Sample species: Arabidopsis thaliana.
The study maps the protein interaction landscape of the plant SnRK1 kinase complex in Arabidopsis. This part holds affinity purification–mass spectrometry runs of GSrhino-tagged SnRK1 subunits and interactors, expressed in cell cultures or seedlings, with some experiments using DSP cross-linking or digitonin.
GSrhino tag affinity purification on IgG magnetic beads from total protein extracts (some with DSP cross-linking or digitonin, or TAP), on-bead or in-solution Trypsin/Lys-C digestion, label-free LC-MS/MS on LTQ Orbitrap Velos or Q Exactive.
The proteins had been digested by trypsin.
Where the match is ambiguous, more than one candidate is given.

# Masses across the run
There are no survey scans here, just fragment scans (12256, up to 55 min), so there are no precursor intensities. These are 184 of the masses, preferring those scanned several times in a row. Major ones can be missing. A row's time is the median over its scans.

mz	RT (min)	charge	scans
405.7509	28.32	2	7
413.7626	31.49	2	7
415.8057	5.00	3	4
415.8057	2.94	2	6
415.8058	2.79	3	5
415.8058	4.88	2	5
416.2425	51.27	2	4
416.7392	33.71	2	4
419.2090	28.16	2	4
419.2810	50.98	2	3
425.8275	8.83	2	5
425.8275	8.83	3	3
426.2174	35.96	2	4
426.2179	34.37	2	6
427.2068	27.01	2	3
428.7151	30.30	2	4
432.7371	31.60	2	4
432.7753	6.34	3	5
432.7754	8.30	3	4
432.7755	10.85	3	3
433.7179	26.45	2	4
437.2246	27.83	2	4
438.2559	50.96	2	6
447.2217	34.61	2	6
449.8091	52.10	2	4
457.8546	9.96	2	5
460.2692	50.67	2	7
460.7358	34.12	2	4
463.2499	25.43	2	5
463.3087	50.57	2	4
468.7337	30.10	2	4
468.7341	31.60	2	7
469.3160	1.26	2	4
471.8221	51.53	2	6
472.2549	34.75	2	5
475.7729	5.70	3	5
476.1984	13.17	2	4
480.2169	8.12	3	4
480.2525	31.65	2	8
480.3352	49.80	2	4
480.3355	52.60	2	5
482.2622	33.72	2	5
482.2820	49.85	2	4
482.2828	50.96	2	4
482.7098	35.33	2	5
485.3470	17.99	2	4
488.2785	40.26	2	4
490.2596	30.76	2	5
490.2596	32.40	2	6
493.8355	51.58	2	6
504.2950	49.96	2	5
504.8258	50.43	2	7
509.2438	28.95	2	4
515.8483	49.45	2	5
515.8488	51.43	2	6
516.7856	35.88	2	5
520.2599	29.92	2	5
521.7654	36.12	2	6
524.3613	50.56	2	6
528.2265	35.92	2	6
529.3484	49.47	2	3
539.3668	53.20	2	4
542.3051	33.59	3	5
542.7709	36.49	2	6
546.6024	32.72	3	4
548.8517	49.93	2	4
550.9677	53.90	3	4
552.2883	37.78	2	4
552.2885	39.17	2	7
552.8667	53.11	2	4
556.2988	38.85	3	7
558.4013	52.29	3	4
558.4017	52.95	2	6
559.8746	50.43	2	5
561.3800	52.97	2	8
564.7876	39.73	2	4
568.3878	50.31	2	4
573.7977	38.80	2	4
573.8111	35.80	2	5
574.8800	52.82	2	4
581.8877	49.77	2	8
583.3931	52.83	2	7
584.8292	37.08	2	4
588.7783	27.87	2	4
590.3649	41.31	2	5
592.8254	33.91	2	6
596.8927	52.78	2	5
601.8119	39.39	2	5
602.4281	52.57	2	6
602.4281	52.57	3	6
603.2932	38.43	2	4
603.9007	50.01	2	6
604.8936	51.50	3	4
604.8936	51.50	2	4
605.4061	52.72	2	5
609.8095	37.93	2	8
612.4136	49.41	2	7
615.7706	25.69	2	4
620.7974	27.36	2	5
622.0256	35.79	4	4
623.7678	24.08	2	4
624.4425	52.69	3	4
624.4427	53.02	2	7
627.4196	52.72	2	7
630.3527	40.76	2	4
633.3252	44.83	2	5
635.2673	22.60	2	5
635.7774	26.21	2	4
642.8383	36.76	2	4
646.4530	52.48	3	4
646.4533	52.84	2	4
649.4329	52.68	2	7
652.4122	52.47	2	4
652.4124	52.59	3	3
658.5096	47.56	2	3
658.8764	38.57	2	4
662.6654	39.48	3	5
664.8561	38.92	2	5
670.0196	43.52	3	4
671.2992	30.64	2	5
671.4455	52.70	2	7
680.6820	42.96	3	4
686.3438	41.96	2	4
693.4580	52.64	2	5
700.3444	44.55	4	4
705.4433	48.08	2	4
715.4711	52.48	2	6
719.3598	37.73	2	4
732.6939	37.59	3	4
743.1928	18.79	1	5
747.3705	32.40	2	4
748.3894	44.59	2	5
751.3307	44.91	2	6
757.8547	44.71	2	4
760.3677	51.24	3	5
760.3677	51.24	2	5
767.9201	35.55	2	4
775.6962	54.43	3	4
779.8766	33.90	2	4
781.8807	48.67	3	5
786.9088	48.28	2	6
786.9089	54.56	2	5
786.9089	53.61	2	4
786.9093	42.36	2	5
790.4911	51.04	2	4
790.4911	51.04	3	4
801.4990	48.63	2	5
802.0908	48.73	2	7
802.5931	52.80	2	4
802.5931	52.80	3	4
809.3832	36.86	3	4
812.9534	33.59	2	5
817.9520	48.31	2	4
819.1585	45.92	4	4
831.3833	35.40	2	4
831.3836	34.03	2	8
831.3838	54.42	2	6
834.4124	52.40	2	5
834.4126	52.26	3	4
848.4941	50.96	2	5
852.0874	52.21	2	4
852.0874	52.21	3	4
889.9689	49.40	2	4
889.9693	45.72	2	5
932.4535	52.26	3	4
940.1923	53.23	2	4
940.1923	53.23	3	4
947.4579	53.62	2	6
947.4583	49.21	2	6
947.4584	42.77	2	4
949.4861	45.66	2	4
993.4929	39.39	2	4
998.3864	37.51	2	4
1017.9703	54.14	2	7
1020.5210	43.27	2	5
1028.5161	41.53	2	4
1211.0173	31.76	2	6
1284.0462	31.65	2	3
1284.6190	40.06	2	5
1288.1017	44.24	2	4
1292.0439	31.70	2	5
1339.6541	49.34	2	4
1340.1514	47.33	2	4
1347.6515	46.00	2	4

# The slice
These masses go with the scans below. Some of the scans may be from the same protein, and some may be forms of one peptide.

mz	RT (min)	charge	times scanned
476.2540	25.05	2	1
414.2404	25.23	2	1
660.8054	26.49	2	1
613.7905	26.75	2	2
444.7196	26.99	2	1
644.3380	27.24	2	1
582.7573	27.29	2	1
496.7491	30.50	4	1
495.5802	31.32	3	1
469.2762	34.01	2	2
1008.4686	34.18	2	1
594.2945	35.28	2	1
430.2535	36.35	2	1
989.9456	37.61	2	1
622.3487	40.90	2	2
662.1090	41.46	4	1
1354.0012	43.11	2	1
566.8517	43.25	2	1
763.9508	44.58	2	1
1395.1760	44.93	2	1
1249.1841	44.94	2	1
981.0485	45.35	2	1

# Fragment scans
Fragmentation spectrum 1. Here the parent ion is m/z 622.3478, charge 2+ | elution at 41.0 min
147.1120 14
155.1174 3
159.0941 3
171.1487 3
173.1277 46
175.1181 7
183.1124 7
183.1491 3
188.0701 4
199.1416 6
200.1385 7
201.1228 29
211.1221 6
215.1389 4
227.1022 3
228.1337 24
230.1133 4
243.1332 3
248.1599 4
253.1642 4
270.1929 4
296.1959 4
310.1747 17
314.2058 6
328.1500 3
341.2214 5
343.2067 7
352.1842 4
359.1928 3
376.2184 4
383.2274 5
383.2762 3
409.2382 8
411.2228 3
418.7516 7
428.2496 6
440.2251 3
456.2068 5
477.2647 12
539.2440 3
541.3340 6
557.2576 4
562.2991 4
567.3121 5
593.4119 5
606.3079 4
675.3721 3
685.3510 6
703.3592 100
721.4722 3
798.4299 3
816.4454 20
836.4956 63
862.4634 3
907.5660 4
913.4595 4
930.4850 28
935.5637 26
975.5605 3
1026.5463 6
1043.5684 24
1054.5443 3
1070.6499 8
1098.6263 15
Sequence: TVINVPSSLDAK (fairly high, 95%)
Source protein: Uncharacterized protein (AXX17_At3g32600, A0A178V7G7)
Peak labels:
173.1277 → a2
201.1228 → b2
930.4850 → y9
1043.5684 → y10
816.4454 → y8
147.1120 → y1
183.1124 → b2-H2O
200.1385 → y2-H2O
314.2058 → b3
1026.5463 → b10
428.2496 → b4
913.4595 → y9-NH3
296.1959 → b3-H2O
411.2228 → b4-NH3
359.1928 → y7++
798.4299 → b8

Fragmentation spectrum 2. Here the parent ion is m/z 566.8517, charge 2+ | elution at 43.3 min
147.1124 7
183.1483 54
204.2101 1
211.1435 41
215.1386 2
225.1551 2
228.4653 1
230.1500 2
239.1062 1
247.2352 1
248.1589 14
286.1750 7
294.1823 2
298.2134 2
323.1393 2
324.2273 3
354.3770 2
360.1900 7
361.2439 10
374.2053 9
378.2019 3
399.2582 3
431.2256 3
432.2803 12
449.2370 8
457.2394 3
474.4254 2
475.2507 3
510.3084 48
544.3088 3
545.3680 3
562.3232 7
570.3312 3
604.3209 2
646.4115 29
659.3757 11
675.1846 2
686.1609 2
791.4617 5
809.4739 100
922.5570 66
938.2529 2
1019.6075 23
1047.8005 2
Sequence: LPLYTLALTK (high, 99%)
Source protein: Protein transport protein SEC24 B (SEC24B, Q9M291)
Peak labels:
809.4739 → y7
922.5570 → y8
183.1483 → a2
510.3084 → y9++
211.1435 → b2
646.4115 → y6
1019.6075 → y9
248.1589 → y2
432.2803 → y4
659.3757 → internal PLYTLA
361.2439 → y3
374.2053 → internal PLY
449.2370 → internal YTLA
286.1750 → internal TLA
360.1900 → internal LYT-H2O
147.1124 → y1
791.4617 → y7-H2O
475.2507 → internal PLYT
399.2582 → internal TLAL
324.2273 → b3
378.2019 → internal LYT
545.3680 → y5
570.3312 → b5-H2O
230.1500 → y2-H2O
298.2134 → internal LAL
215.1386 → internal TL

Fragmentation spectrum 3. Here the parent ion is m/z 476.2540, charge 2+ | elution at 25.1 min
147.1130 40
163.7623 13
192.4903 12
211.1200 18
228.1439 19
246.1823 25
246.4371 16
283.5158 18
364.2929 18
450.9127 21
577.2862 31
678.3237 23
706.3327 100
Sequence: ARHPDEVK (fairly high, 95%)
Source protein: DNA polymerase alpha catalytic subunit (POLA, Q9FHA3)
Peak labels:
706.3327 → b6
147.1130 → y1
577.2862 → b5
246.1823 → y2
228.1439 → b2
211.1200 → b2-NH3

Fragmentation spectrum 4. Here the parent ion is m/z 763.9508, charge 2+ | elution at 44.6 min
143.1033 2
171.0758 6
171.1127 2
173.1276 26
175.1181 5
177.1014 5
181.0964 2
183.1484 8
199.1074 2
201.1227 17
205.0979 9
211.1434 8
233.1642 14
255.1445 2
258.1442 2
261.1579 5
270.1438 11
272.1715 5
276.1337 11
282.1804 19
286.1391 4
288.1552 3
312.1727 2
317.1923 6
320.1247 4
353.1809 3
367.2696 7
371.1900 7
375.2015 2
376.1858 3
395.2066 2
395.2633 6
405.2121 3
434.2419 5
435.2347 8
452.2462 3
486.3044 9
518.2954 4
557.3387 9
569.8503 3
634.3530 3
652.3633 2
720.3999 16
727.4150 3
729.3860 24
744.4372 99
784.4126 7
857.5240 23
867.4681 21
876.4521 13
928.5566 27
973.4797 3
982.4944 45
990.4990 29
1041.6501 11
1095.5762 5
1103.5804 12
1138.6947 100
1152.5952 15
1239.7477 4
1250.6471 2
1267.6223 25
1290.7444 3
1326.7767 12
Sequence: SLSTPLAIPLVYPR (high, 99%)
Source protein: Protein transport protein SEC24 B (SEC24B, Q9M291) (or a close relative)
Peak labels:
1138.6947 → y10
744.4372 → y6
928.5566 → y8
173.1276 → a2
857.5240 → y7
282.1804 → internal PLA
201.1227 → b2
1326.7767 → y12
1041.6501 → y9
270.1438 → b3-H2O
183.1484 → internal PL-CO
435.2347 → y3
211.1434 → internal PL
371.1900 → b4-H2O
395.2633 → internal PLAI
175.1181 → y1
272.1715 → y2
286.1391 → internal STP
1239.7477 → y11
569.8503 → y10++
727.4150 → y6-NH3
288.1552 → b3
199.1074 → internal TP
255.1445 → y2-NH3
171.1127 → internal TP-CO
181.0964 → internal TP-H2O
652.3633 → b7-H2O

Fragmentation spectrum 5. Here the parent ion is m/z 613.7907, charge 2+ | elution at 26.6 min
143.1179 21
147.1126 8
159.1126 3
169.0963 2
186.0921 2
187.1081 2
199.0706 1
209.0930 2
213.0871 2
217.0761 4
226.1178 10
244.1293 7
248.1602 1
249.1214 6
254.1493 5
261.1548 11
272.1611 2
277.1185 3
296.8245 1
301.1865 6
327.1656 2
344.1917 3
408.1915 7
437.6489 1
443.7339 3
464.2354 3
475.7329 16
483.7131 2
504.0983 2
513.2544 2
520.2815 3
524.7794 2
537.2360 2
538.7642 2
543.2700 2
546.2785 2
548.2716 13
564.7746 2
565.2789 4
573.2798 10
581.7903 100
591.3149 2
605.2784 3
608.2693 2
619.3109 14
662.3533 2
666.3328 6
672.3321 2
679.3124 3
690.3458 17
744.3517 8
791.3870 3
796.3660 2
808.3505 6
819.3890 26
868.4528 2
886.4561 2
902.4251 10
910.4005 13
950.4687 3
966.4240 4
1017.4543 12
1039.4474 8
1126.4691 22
Sequence: FEK[Methyl]EAAEM[Oxidation]NK (fairly high, 90%)
Source protein: Elongation factor 1-alpha 1 (A1, P0DH99)
Peak labels:
581.7903 → precursor-CH4SO++
819.3890 → b7
690.3458 → b6
475.7329 → y8++
619.3109 → b5
548.2716 → b4
261.1548 → y2
902.4251 → b8-CH4SO
744.3517 → y7-CH4SO
147.1126 → y1
244.1293 → y2-NH3
408.1915 → y3
808.3505 → y7
249.1214 → a2
966.4240 → b8
344.1917 → y3-CH4SO
950.4687 → y8
605.2784 → precursor-NH3++
679.3124 → y6
443.7339 → y8-CH4SO++
277.1185 → b2
608.2693 → y5
662.3533 → a6
591.3149 → a5
672.3321 → b6-H2O
537.2360 → y4
483.7131 → b8++

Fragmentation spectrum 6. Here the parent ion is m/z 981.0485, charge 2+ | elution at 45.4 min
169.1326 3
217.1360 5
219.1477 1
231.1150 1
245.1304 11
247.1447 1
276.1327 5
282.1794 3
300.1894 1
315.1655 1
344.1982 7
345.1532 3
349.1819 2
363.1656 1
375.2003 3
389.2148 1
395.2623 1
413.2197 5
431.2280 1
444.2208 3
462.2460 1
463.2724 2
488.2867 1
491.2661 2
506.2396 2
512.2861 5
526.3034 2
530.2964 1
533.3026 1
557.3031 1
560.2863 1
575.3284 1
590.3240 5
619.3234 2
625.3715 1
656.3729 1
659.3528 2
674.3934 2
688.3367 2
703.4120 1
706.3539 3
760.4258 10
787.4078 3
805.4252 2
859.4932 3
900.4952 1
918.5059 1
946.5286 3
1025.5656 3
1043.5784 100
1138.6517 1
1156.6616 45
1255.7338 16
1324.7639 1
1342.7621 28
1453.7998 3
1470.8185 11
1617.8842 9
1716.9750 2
Sequence: LMVFQSVLPSVGIGALSSR (high, 99%)
Source protein: Protein transport protein SEC24 B (SEC24B, Q9M291)
Peak labels:
1043.5784 → y11
1156.6616 → y12
1342.7621 → y14
1255.7338 → y13
1470.8185 → y15
245.1304 → b2
760.4258 → y8
1617.8842 → y16
344.1982 → b3
217.1360 → a2
590.3240 → y6
276.1327 → internal FQ
375.2003 → internal VFQ
1025.5656 → y11-H2O
946.5286 → y10
282.1794 → internal SVL-H2O
1453.7998 → y15-NH3
345.1532 → internal FQS-H2O
787.4078 → b7-H2O
706.3539 → b6
859.4932 → y9
805.4252 → b7
491.2661 → b4
619.3234 → b5
463.2724 → a4
506.2396 → internal MVFQ
349.1819 → y3
918.5059 → b8
300.1894 → internal SVL
363.1656 → internal FQS
247.1447 → internal VF
703.4120 → y7
1138.6517 → y12-H2O
219.1477 → internal VF-CO
533.3026 → y5
231.1150 → internal MV
900.4952 → b8-H2O
315.1655 → internal QSV
1324.7639 → y14-H2O

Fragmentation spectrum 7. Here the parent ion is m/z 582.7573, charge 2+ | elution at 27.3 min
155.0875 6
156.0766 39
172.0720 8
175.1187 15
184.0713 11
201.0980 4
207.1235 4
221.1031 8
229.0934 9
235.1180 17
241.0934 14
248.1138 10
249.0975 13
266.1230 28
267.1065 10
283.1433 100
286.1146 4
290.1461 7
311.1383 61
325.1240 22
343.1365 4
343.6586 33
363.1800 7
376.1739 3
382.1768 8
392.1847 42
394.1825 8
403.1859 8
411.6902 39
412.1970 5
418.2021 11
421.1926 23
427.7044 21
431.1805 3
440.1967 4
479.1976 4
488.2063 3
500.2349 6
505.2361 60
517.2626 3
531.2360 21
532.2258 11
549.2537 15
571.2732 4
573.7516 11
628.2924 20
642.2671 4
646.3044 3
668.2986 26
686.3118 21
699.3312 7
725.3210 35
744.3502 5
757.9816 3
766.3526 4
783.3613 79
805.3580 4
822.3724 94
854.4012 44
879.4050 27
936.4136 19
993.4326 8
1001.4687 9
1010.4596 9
Sequence: GGGGGGPGYSQDR (high, 99%)
Source protein: DEAD-box ATP-dependent RNA helicase 40 (RH40, Q9SQV1)
Peak labels:
822.3724 → y7
505.2361 → y4
411.6902 → y7++
725.3210 → y6
879.4050 → y8
668.2986 → y5
325.1240 → b6-H2O
936.4136 → y9
175.1187 → y1
573.7516 → precursor-H2O++
418.2021 → y3
229.0934 → b4
993.4326 → y10
172.0720 → b3
290.1461 → y2
201.0980 → a4
343.1365 → b6
286.1146 → b5
479.1976 → b8-H2O
642.2671 → b9-H2O
488.2063 → y4-NH3

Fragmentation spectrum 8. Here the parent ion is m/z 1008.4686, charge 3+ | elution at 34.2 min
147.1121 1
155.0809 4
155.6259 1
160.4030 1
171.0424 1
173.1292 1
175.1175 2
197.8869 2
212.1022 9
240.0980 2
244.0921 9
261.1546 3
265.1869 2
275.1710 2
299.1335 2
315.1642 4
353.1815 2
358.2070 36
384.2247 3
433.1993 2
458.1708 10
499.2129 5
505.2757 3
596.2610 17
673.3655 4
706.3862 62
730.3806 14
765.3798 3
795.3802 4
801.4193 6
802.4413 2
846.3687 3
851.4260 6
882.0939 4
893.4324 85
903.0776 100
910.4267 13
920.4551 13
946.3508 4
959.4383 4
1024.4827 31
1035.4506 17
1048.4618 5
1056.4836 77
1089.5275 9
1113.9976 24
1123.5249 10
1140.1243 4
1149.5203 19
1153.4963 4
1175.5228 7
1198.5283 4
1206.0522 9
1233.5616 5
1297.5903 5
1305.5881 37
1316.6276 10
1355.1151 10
Sequence: ISGGPPTNADPAM[Oxidation]GQTGHGTYGHAGPAFPNK selected as M+2 (fairly high, 85%)
Source protein: DEAD-box ATP-dependent RNA helicase 40 (RH40, Q9SQV1)
Peak labels:
1056.4836 → y21++
1305.5881 → y26++
358.2070 → y3
1024.4827 → y21-CH4SO++
1113.9976 → y22++
1149.5203 → y23++
596.2610 → internal PPTNAD
730.3806 → y7
910.4267 → b10
1316.6276 → y13
212.1022 → internal GGP
801.4193 → y8
499.2129 → internal PTNAD
315.1642 → b4
673.3655 → y6
505.2757 → y4
261.1546 → y2
353.1815 → internal GPPT
299.1335 → internal SGGP
173.1292 → a2
147.1121 → y1

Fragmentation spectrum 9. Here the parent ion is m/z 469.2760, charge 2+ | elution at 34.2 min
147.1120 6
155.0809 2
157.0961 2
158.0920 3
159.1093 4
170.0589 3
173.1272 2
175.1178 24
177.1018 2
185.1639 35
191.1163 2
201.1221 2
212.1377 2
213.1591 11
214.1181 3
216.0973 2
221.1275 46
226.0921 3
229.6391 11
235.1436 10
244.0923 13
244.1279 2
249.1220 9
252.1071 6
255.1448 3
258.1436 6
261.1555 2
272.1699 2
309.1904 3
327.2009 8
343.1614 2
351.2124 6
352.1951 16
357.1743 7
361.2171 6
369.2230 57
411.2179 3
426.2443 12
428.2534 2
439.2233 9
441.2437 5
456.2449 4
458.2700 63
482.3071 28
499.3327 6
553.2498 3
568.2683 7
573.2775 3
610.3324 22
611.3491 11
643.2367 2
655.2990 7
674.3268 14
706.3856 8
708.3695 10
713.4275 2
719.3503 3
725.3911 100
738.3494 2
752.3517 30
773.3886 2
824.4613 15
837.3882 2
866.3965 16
Sequence: IVNEIPPR (high, 99%)
Source protein: DEAD-box ATP-dependent RNA helicase 40 (RH40, Q9SQV1)
Peak labels:
725.3911 → y6
369.2230 → y3
185.1639 → a2
482.3071 → y4
175.1178 → y1
352.1951 → y3-NH3
824.4613 → y7
244.0923 → internal NE
213.1591 → b2
611.3491 → y5
708.3695 → y6-NH3
327.2009 → b3
357.1743 → internal NEI
351.2124 → y3-H2O
456.2449 → b4
214.1181 → internal VN
309.1904 → b3-H2O
158.0920 → y1-NH3
255.1448 → y2-NH3
216.0973 → internal NE-CO
272.1699 → y2
343.1614 → internal VNE

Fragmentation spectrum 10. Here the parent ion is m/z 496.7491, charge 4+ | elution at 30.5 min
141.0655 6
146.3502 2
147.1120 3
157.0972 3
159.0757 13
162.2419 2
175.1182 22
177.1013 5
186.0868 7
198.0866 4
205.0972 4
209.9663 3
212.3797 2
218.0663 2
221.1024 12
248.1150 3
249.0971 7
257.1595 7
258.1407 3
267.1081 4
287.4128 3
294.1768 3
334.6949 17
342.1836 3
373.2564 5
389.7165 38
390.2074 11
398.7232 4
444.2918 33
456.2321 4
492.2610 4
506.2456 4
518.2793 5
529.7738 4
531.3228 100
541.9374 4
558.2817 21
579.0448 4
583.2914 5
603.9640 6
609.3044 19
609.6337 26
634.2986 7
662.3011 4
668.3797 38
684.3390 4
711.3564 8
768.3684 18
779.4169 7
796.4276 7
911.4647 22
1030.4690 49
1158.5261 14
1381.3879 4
Sequence: GTGQRPSGQGFDQHSAVVR (high, 99%)
Source protein: Btz domain-containing protein (C24_LOCUS1577, A0A5S9UHV7)
Peak labels:
531.3228 → y5
668.3797 → y6
389.7165 → y7-H2O++
444.2918 → y4
609.6337 → y17+++ iso1
911.4647 → y8
175.1182 → y1
558.2817 → y10++
609.3044 → y17+++
334.6949 → y6++
159.0757 → b2
390.2074 → y7-NH3++
779.4169 → y7-NH3
257.1595 → y2-NH3
186.0868 → internal GQ
141.0655 → b2-H2O
177.1013 → internal GF-CO
373.2564 → y3
205.0972 → internal GF
456.2321 → y8++
684.3390 → b7
398.7232 → y7++
198.0866 → b3-H2O
529.7738 → y9++

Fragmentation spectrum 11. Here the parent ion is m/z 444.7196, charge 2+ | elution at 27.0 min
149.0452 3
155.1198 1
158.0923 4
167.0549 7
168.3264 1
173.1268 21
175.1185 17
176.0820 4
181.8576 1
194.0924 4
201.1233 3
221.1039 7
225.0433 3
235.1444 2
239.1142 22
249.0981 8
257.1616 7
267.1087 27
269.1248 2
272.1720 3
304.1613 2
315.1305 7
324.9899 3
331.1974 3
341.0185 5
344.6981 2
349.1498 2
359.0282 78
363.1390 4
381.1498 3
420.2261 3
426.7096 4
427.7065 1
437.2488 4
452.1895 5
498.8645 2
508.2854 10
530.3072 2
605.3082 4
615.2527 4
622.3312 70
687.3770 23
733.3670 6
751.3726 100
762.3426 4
Sequence: HENAYVR (high, 99%)
Source protein: Stearoyl-[acyl-carrier-protein] 9-desaturase 6, chloroplastic (S-ACP-DES6, Q84VY3)
Peak labels:
751.3726 → y6
622.3312 → y5
267.1087 → b2
239.1142 → a2
175.1185 → y1
508.2854 → y4
249.0981 → b2-H2O
257.1616 → y2-NH3
315.1305 → internal ENA
733.3670 → y6-H2O
452.1895 → b4
363.1390 → b3-H2O
605.3082 → y5-NH3
158.0923 → y1-NH3
615.2527 → b5
437.2488 → y3
420.2261 → y3-NH3
381.1498 → b3
349.1498 → b6-NH3++

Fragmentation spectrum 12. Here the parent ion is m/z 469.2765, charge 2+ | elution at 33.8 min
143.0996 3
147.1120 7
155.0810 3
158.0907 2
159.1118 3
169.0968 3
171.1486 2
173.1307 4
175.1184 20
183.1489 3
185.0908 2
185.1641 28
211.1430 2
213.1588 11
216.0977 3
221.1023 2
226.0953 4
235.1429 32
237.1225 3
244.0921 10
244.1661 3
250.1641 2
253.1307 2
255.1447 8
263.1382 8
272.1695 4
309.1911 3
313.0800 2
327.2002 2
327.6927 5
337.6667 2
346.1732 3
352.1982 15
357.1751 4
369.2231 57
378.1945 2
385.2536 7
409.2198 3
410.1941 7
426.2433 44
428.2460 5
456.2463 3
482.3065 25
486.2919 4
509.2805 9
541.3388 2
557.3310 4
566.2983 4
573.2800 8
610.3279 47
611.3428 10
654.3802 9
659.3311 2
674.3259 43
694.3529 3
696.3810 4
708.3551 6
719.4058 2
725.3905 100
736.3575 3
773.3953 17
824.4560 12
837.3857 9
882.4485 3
Same precursor as scan 9 and at about the same time. Shared peaks include that scan's b4, y1, y2, y3, y4, y5, y6 and y7.
Sequence: IVNEIPPR (high, 99%)
Source protein: DEAD-box ATP-dependent RNA helicase 40 (RH40, Q9SQV1)
Peak labels:
725.3905 → y6
369.2231 → y3
185.1641 → a2
482.3065 → y4
175.1184 → y1
352.1982 → y3-NH3
824.4560 → y7
213.1588 → b2
244.0921 → internal NE
611.3428 → y5
255.1447 → y2-NH3
708.3551 → y6-NH3
428.2460 → a4
357.1751 → internal NEI
272.1695 → y2
216.0977 → internal NE-CO
309.1911 → b3-H2O
456.2463 → b4
183.1489 → internal IP-CO
327.2002 → b3
211.1430 → internal IP
158.0907 → y1-NH3

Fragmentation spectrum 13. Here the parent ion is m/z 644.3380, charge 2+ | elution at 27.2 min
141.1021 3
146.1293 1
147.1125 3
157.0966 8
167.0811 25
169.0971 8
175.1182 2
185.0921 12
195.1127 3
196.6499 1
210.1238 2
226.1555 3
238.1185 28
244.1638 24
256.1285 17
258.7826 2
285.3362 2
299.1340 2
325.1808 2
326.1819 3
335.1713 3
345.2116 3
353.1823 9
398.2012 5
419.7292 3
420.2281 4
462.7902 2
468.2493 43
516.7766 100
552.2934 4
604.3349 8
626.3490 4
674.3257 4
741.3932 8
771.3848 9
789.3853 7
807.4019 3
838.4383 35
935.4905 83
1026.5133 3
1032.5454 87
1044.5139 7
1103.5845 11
Sequence: PSAPPPHSATTPK (high, 99%)
Source protein: DEAD-box ATP-dependent RNA helicase 40 (RH40, Q9SQV1)
Peak labels:
516.7766 → y10++
1032.5454 → y10
935.4905 → y9
468.2493 → y9++
838.4383 → y8
238.1185 → b3-H2O
167.0811 → b2-H2O
244.1638 → y2
256.1285 → b3
185.0921 → b2
1103.5845 → y11
353.1823 → b4
771.3848 → b8
157.0966 → a2
741.3932 → y7
604.3349 → y6
169.0971 → internal AP
1044.5139 → b11
552.2934 → y11++
1026.5133 → b11-H2O
141.1021 → internal AP-CO
195.1127 → internal PP
345.2116 → y3
226.1555 → y2-H2O
419.7292 → y8++
147.1125 → y1
335.1713 → b4-H2O

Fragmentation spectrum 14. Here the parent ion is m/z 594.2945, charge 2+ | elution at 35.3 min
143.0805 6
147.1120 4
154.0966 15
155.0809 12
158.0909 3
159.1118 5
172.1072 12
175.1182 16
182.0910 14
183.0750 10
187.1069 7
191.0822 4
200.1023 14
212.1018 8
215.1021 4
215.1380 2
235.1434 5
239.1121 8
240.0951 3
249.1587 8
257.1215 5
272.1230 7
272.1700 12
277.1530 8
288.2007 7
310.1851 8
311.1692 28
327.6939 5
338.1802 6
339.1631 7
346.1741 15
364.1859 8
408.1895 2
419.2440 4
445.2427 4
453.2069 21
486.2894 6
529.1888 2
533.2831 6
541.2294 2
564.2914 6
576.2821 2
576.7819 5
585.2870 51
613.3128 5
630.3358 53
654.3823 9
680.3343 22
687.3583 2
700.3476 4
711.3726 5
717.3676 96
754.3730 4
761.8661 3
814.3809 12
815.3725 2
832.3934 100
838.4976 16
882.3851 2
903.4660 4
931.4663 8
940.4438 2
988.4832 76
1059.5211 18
Sequence: QAGVDSPNMLR (high, 99%)
Source protein: Ubiquitin-like domain-containing protein (Q9FH07)
Peak labels:
832.3934 → y7
717.3676 → y6
988.4832 → y9
630.3358 → y5
585.2870 → precursor-H2O++
453.2069 → b5-H2O
1059.5211 → y10
175.1182 → y1
200.1023 → b2
182.0910 → b2-H2O
814.3809 → y7-H2O
172.1072 → a2
183.0750 → b2-NH3
931.4663 → y8
212.1018 → internal PN
239.1121 → b3-H2O
339.1631 → b4-NH3
288.2007 → y2
187.1069 → internal VD-CO
272.1230 → internal GVD
338.1802 → b4-H2O
533.2831 → y4
257.1215 → b3
613.3128 → y5-NH3
700.3476 → y6-NH3
419.2440 → y3
215.1021 → internal VD
158.0909 → y1-NH3
240.0951 → b3-NH3
815.3725 → y7-NH3
408.1895 → y7-NH3++

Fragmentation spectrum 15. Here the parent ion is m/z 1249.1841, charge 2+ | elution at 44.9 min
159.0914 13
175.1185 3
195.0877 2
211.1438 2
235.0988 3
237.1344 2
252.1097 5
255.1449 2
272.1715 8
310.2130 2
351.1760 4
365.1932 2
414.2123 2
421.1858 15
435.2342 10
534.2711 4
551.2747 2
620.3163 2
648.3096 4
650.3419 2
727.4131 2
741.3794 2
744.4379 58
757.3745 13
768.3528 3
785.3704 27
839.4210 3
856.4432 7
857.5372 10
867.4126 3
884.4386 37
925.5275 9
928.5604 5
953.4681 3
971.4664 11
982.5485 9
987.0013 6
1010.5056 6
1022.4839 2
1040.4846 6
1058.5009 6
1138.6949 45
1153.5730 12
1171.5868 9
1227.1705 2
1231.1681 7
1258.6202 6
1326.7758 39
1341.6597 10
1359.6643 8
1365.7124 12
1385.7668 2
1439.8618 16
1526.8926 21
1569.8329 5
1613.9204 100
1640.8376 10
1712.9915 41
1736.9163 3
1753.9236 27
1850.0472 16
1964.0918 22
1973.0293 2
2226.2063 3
Compared with scan 4, this peptide measures about 970.47 Da heavier. The peaks in common include that scan's y1, y2, y3, y6, y8, y10 and y12. Moved by the same mass: scan 4's b2 to 1171.5868 (b10 here), b3 to 1258.6202 (b11 here).
Sequence: SFWINHVSSLSTPLAIPLVYPR (high, 99%)
Source protein: Protein transport protein SEC24 B (SEC24B, Q9M291)
Peak labels:
1613.9204 → y15
744.4379 → y6
1138.6949 → y10
1712.9915 → y16
1326.7758 → y12
884.4386 → b7
785.3704 → b6
1753.9236 → b16
1526.8926 → y14
1850.0472 → y17
1439.8618 → y13
421.1858 → b3
757.3745 → a6
159.0914 → imm(W)
1153.5730 → b10-H2O
971.4664 → b8
1341.6597 → b12-H2O
435.2342 → y3
1640.8376 → b15
925.5275 → y17++
1171.5868 → b10
272.1715 → y2
1359.6643 → b12
856.4432 → a7
1258.6202 → b11
1058.5009 → b9
1040.4846 → b9-H2O
928.5604 → y8
252.1097 → internal NH
351.1760 → internal NHV
534.2711 → b4
648.3096 → b5
2226.2063 → b20
867.4126 → b7-NH3
953.4681 → b8-H2O
175.1185 → y1
255.1449 → y2-NH3
365.1932 → internal INH
414.2123 → internal WIN
211.1438 → internal PL
551.2747 → internal WINH
310.2130 → internal PLV
237.1344 → internal HV
620.3163 → a5
727.4131 → y6-NH3

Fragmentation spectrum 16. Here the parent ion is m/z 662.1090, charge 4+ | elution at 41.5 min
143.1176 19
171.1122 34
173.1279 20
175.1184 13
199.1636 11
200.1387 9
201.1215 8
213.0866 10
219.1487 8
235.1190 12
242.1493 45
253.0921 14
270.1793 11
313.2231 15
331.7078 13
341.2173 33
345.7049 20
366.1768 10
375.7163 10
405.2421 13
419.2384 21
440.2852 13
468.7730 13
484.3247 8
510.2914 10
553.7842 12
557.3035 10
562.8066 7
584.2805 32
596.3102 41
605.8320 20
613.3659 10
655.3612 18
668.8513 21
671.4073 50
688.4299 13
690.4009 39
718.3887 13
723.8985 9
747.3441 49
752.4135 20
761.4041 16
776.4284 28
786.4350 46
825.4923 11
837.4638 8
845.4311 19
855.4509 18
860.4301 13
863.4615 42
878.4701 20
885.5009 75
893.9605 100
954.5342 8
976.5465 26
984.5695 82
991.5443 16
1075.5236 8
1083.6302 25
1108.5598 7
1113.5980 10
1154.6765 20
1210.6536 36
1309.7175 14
Sequence: SLVRPHFVTSPDVPHLSPVEIYR (high, 99%)
Source protein: DEAD-box ATP-dependent RNA helicase 40 (RH40, Q9SQV1)
Peak labels:
863.4615 → y7
690.4009 → b6
1210.6536 → y10
776.4284 → y6
976.5465 → y8
668.8513 → b12++
419.2384 → b7++
173.1279 → a2
605.8320 → y10++
345.7049 → b6++
655.3612 → y11++
855.4509 → y15++
761.4041 → y13++
1309.7175 → y11
468.7730 → b8++
175.1184 → y1
718.3887 → b13++
510.2914 → b9-H2O++
557.3035 → y9++
1113.5980 → y9
837.4638 → b7
201.1215 → b2
562.8066 → b10++

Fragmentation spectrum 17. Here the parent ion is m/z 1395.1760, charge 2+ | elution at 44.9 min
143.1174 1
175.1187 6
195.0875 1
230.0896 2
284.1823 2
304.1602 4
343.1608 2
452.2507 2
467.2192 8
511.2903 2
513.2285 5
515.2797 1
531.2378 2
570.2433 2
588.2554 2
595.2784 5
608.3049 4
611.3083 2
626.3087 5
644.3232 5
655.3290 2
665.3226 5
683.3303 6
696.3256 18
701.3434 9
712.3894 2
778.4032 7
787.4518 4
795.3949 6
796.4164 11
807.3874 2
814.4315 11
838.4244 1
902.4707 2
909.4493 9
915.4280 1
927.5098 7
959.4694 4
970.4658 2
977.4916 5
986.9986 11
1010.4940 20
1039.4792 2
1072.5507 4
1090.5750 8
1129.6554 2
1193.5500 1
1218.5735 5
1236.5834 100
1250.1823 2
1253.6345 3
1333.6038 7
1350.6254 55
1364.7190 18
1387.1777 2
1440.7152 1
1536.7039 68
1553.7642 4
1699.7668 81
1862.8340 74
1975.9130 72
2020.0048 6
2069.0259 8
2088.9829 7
Sequence: GLIDGSTGILYYWNPETNVTQYER (high, 99%)
Source protein: DEAD-box ATP-dependent RNA helicase 40 (RH40, Q9SQV1)
Peak labels:
1236.5834 → y10
1699.7668 → y13
1862.8340 → y14
1975.9130 → y15
1536.7039 → y12
1350.6254 → y11
1010.4940 → y8
696.3256 → y5
814.4315 → b9
796.4164 → b9-H2O
909.4493 → y7
701.3434 → b8
467.2192 → y3
1090.5750 → b11
2088.9829 → y16
927.5098 → b10
1333.6038 → y11-NH3
683.3303 → b8-H2O
795.3949 → y6
175.1187 → y1
1218.5735 → y10-H2O
626.3087 → b7-H2O
644.3232 → b7
595.2784 → y4
1072.5507 → b11-H2O
304.1602 → y2
1553.7642 → b14
1253.6345 → b12
143.1174 → a2

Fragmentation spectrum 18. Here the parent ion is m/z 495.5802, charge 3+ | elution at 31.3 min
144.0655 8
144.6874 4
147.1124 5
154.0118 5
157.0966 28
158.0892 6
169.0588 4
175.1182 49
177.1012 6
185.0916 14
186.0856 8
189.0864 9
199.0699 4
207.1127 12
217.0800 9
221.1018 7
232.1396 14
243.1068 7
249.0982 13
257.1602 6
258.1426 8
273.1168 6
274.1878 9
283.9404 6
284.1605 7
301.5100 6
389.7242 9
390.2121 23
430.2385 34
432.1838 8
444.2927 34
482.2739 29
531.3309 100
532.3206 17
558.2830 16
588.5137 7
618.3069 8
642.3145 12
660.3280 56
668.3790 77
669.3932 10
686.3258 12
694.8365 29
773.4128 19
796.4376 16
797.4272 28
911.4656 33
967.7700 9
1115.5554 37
Compared with scan 10, this peptide measures about 499.25 Da lighter. The peaks in common include scan 10's y1, y4, y5, y6, y8 and y10++. Shifted by that mass: that scan's b7 to 185.0916 (b2 here).
Sequence: PSGQGFDQHSAVVR (high, 99%)
Source protein: Btz domain-containing protein (C24_LOCUS1577, A0A5S9UHV7)
Peak labels:
531.3309 → y5
668.3790 → y6
175.1182 → y1
1115.5554 → y10
444.2927 → y4
911.4656 → y8
157.0966 → a2
390.2121 → y7-NH3++
796.4376 → y7
558.2830 → y10++
185.0916 → b2
642.3145 → y12-NH3++
274.1878 → y2
389.7242 → y7-H2O++
258.1426 → internal SAV
186.0856 → internal GQ
243.1068 → internal GQG
257.1602 → y2-NH3
273.1168 → internal SGQ

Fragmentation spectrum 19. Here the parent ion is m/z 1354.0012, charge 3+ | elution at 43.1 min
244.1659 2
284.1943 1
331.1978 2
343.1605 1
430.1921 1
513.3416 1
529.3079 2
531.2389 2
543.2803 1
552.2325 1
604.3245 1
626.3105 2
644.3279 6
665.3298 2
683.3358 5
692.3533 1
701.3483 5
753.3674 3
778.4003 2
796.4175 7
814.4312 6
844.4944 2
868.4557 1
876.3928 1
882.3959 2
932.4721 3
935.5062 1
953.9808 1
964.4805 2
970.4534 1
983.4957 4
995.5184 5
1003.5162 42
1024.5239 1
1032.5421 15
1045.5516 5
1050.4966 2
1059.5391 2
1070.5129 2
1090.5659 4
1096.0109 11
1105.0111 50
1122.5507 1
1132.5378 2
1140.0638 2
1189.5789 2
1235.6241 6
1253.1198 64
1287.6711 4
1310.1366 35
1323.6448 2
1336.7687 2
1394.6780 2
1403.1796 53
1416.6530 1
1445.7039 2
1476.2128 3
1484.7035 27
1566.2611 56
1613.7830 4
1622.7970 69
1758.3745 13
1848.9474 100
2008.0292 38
Sequence: GLIDGSTGILYYWNPETNVTQYERPSAPPPHSATTPK selected as M+2 (high, 99%)
Source protein: DEAD-box ATP-dependent RNA helicase 40 (RH40, Q9SQV1)
Peak labels:
1622.7970 → y28++
1253.1198 → y23++
1566.2611 → y27++
1403.1796 → y25++
1310.1366 → y24++
1484.7035 → y26++
1032.5421 → y10
1758.3745 → y31++
796.4175 → b9-H2O
1235.6241 → b12-H2O
644.3279 → b7
814.4312 → b9
701.3483 → b8
683.3358 → b8-H2O
1613.7830 → y28-H2O++
1287.6711 → y13
1090.5659 → b11
1476.2128 → y26-NH3++
932.4721 → y17++
778.4003 → y15-NH3++
1140.0638 → y21++
244.1659 → y2
1394.6780 → y25-NH3++
626.3105 → b7-H2O
604.3245 → y6
543.2803 → b6
868.4557 → y16++
935.5062 → y9
284.1943 → b3

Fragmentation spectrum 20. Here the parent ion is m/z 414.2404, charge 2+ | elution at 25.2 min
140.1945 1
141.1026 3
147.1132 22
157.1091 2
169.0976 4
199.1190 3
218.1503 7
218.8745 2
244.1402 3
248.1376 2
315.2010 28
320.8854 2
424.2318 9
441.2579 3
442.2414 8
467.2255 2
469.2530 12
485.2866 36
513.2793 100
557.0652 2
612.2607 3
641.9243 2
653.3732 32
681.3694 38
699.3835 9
Sequence: RSPTAPAK (high, 99%)
Source protein: Btz domain-containing protein (C24_LOCUS1577, A0A5S9UHV7)
Peak labels:
513.2793 → b5
681.3694 → b7
485.2866 → a5
653.3732 → a7
315.2010 → y3
147.1132 → y1
424.2318 → b4-H2O
442.2414 → b4
218.1503 → y2
169.0976 → internal AP
141.1026 → internal AP-CO
244.1402 → b2
248.1376 → b5-H2O++

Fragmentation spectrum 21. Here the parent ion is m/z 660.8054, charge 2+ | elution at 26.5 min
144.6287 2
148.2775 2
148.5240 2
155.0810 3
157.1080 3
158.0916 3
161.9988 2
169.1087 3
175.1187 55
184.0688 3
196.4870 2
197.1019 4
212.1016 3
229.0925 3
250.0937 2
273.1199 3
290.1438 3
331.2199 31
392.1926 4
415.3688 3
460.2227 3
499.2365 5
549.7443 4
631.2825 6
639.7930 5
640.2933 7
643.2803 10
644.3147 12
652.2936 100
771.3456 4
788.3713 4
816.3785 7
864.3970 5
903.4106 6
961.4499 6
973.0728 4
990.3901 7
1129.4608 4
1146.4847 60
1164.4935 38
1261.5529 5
Against scan 7, the neutral mass is about 156.10 Da heavier. Recurring here: scan 7's y1 and y2. Moved by the same mass: that scan's b6 to 499.2365 (b7 here).
Sequence: RGGGGGGPGYSQDR (fairly high, 90%)
Source protein: DEAD-box ATP-dependent RNA helicase 40 (RH40, Q9SQV1)
Peak labels:
652.2936 → precursor-NH3++
1146.4847 → b13
175.1187 → y1
1164.4935 → y13
816.3785 → b10
903.4106 → b11
499.2365 → b7
1129.4608 → b13-NH3
197.1019 → b2-NH3
290.1438 → y2
157.1080 → y1-H2O
273.1199 → y2-NH3
158.0916 → y1-NH3
155.0810 → internal GP
229.0925 → internal GGGG
212.1016 → internal GGP

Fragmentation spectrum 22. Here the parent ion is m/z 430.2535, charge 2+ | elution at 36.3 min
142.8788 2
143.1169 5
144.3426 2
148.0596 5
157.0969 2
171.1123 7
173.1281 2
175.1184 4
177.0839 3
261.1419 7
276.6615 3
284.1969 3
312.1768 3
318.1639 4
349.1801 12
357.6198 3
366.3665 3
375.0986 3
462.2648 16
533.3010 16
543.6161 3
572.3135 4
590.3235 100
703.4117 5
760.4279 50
Compared with scan 6, the neutral mass is about 1101.59 Da lighter. The peaks in common include scan 6's y3, y5, y6, y7 and y8.
Sequence: VGIGALSSR (high, 99%)
Source protein: Protein transport protein SEC24 B (SEC24B, Q9M291)
Peak labels:
590.3235 → y6
760.4279 → y8
462.2648 → y4
533.3010 → y5
349.1801 → y3
171.1123 → internal GI
143.1169 → internal GI-CO
703.4117 → y7
175.1184 → y1
572.3135 → y6-H2O
157.0969 → b2

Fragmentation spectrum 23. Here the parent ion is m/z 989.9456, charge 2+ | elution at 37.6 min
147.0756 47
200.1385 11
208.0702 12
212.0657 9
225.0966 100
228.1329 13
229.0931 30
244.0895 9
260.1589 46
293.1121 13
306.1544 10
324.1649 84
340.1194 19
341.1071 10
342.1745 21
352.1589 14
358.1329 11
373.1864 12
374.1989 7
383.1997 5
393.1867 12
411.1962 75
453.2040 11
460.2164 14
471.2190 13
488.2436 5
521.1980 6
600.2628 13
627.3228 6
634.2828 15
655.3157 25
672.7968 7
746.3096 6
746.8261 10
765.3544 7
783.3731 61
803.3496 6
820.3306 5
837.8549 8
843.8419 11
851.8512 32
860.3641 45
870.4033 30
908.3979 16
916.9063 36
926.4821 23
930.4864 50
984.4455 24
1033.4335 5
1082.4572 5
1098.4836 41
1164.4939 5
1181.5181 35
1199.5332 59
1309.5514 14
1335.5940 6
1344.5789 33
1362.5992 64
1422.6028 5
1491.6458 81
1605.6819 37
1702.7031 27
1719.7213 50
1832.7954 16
Sequence: SHVSPFQSNNTYENNLQ (high, 99%)
Source protein: DEAD-box ATP-dependent RNA helicase 40 (RH40, Q9SQV1)
Peak labels:
225.0966 → b2
324.1649 → b3
1491.6458 → b13
411.1962 → b4
1362.5992 → b12
783.3731 → b7
1199.5332 → b11
1719.7213 → b15
147.0756 → y1
260.1589 → y2
860.3641 → b15++
1098.4836 → b10
1605.6819 → b14
916.9063 → b16++
1181.5181 → b11-H2O
1344.5789 → b12-H2O
851.8512 → b15-NH3++
870.4033 → b8
229.0931 → internal NN
1702.7031 → b15-NH3
655.3157 → b6
984.4455 → b9
342.1745 → internal NNL
1832.7954 → b16
908.3979 → b16-NH3++
460.2164 → internal SPFQ
228.1329 → internal NL
471.2190 → y4-NH3
600.2628 → y5-NH3
293.1121 → internal YE
373.1864 → internal PFQ
393.1867 → b4-H2O
358.1329 → internal ENN
200.1385 → internal NL-CO
306.1544 → b3-H2O
244.0895 → internal EN
672.7968 → b12-H2O++
374.1989 → y3
627.3228 → a6
803.3496 → b14++
521.1980 → internal YENN
488.2436 → y4
383.1997 → a4

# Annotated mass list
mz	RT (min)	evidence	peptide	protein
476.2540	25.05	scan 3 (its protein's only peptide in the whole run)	ARHPDEVK	POLA (rests on one peptide)
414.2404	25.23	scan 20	RSPTAPAK	Btz domain-containing protein (A0A5S9UHV7)
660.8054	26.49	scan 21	RGGGGGGPGYSQDR	RH40
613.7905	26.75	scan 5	FEK[Methyl]EAAEM[Oxidation]NK	A1
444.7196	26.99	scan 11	HENAYVR	S-ACP-DES6
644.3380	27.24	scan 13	PSAPPPHSATTPK	RH40
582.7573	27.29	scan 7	GGGGGGPGYSQDR	RH40
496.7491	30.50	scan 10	GTGQRPSGQGFDQHSAVVR	Btz domain-containing protein (A0A5S9UHV7)
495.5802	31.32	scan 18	PSGQGFDQHSAVVR	Btz domain-containing protein (A0A5S9UHV7)
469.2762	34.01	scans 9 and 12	IVNEIPPR	RH40
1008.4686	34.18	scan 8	ISGGPPTNADPAM[Oxidation]GQTGHGTYGHAGPAFPNK selected as M+2	RH40
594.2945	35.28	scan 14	QAGVDSPNMLR	Ubiquitin-like domain-containing protein (Q9FH07)
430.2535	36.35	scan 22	VGIGALSSR	SEC24B
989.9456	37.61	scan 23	SHVSPFQSNNTYENNLQ	RH40
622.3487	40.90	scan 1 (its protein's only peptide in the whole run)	TVINVPSSLDAK	Uncharacterized protein (A0A178V7G7) (rests on one peptide)
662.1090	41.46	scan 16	SLVRPHFVTSPDVPHLSPVEIYR	RH40
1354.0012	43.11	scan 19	GLIDGSTGILYYWNPETNVTQYERPSAPPPHSATTPK selected as M+2	RH40
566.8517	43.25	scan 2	LPLYTLALTK	SEC24B
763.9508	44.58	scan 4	SLSTPLAIPLVYPR	SEC24B (or a close relative)
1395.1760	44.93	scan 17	GLIDGSTGILYYWNPETNVTQYER	RH40
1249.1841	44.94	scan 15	SFWINHVSSLSTPLAIPLVYPR	SEC24B
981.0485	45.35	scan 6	LMVFQSVLPSVGIGALSSR	SEC24B

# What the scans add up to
- Scans 2, 4, 6, 15 and 22: 5 peptides of Protein transport protein SEC24 B (SEC24B, Q9M291). These scans cover residues 638-656, 906-915 and 929-950 of its 1096 residues. 1 of the peptides could also come from a close relative.
- Scans 7, 8, 9, 12, 13, 16, 17, 19, 21 and 23: 9 peptides of DEAD-box ATP-dependent RNA helicase 40 (RH40, Q9SQV1). These scans cover residues 28-64, 315-331, 365-418, 605-612 and 815-828 of its 1088 residues.
- Scans 10, 18 and 20: 3 peptides of Btz domain-containing protein (C24_LOCUS1577, A0A5S9UHV7). These scans cover residues 256-263 and 375-393 of its 619 residues.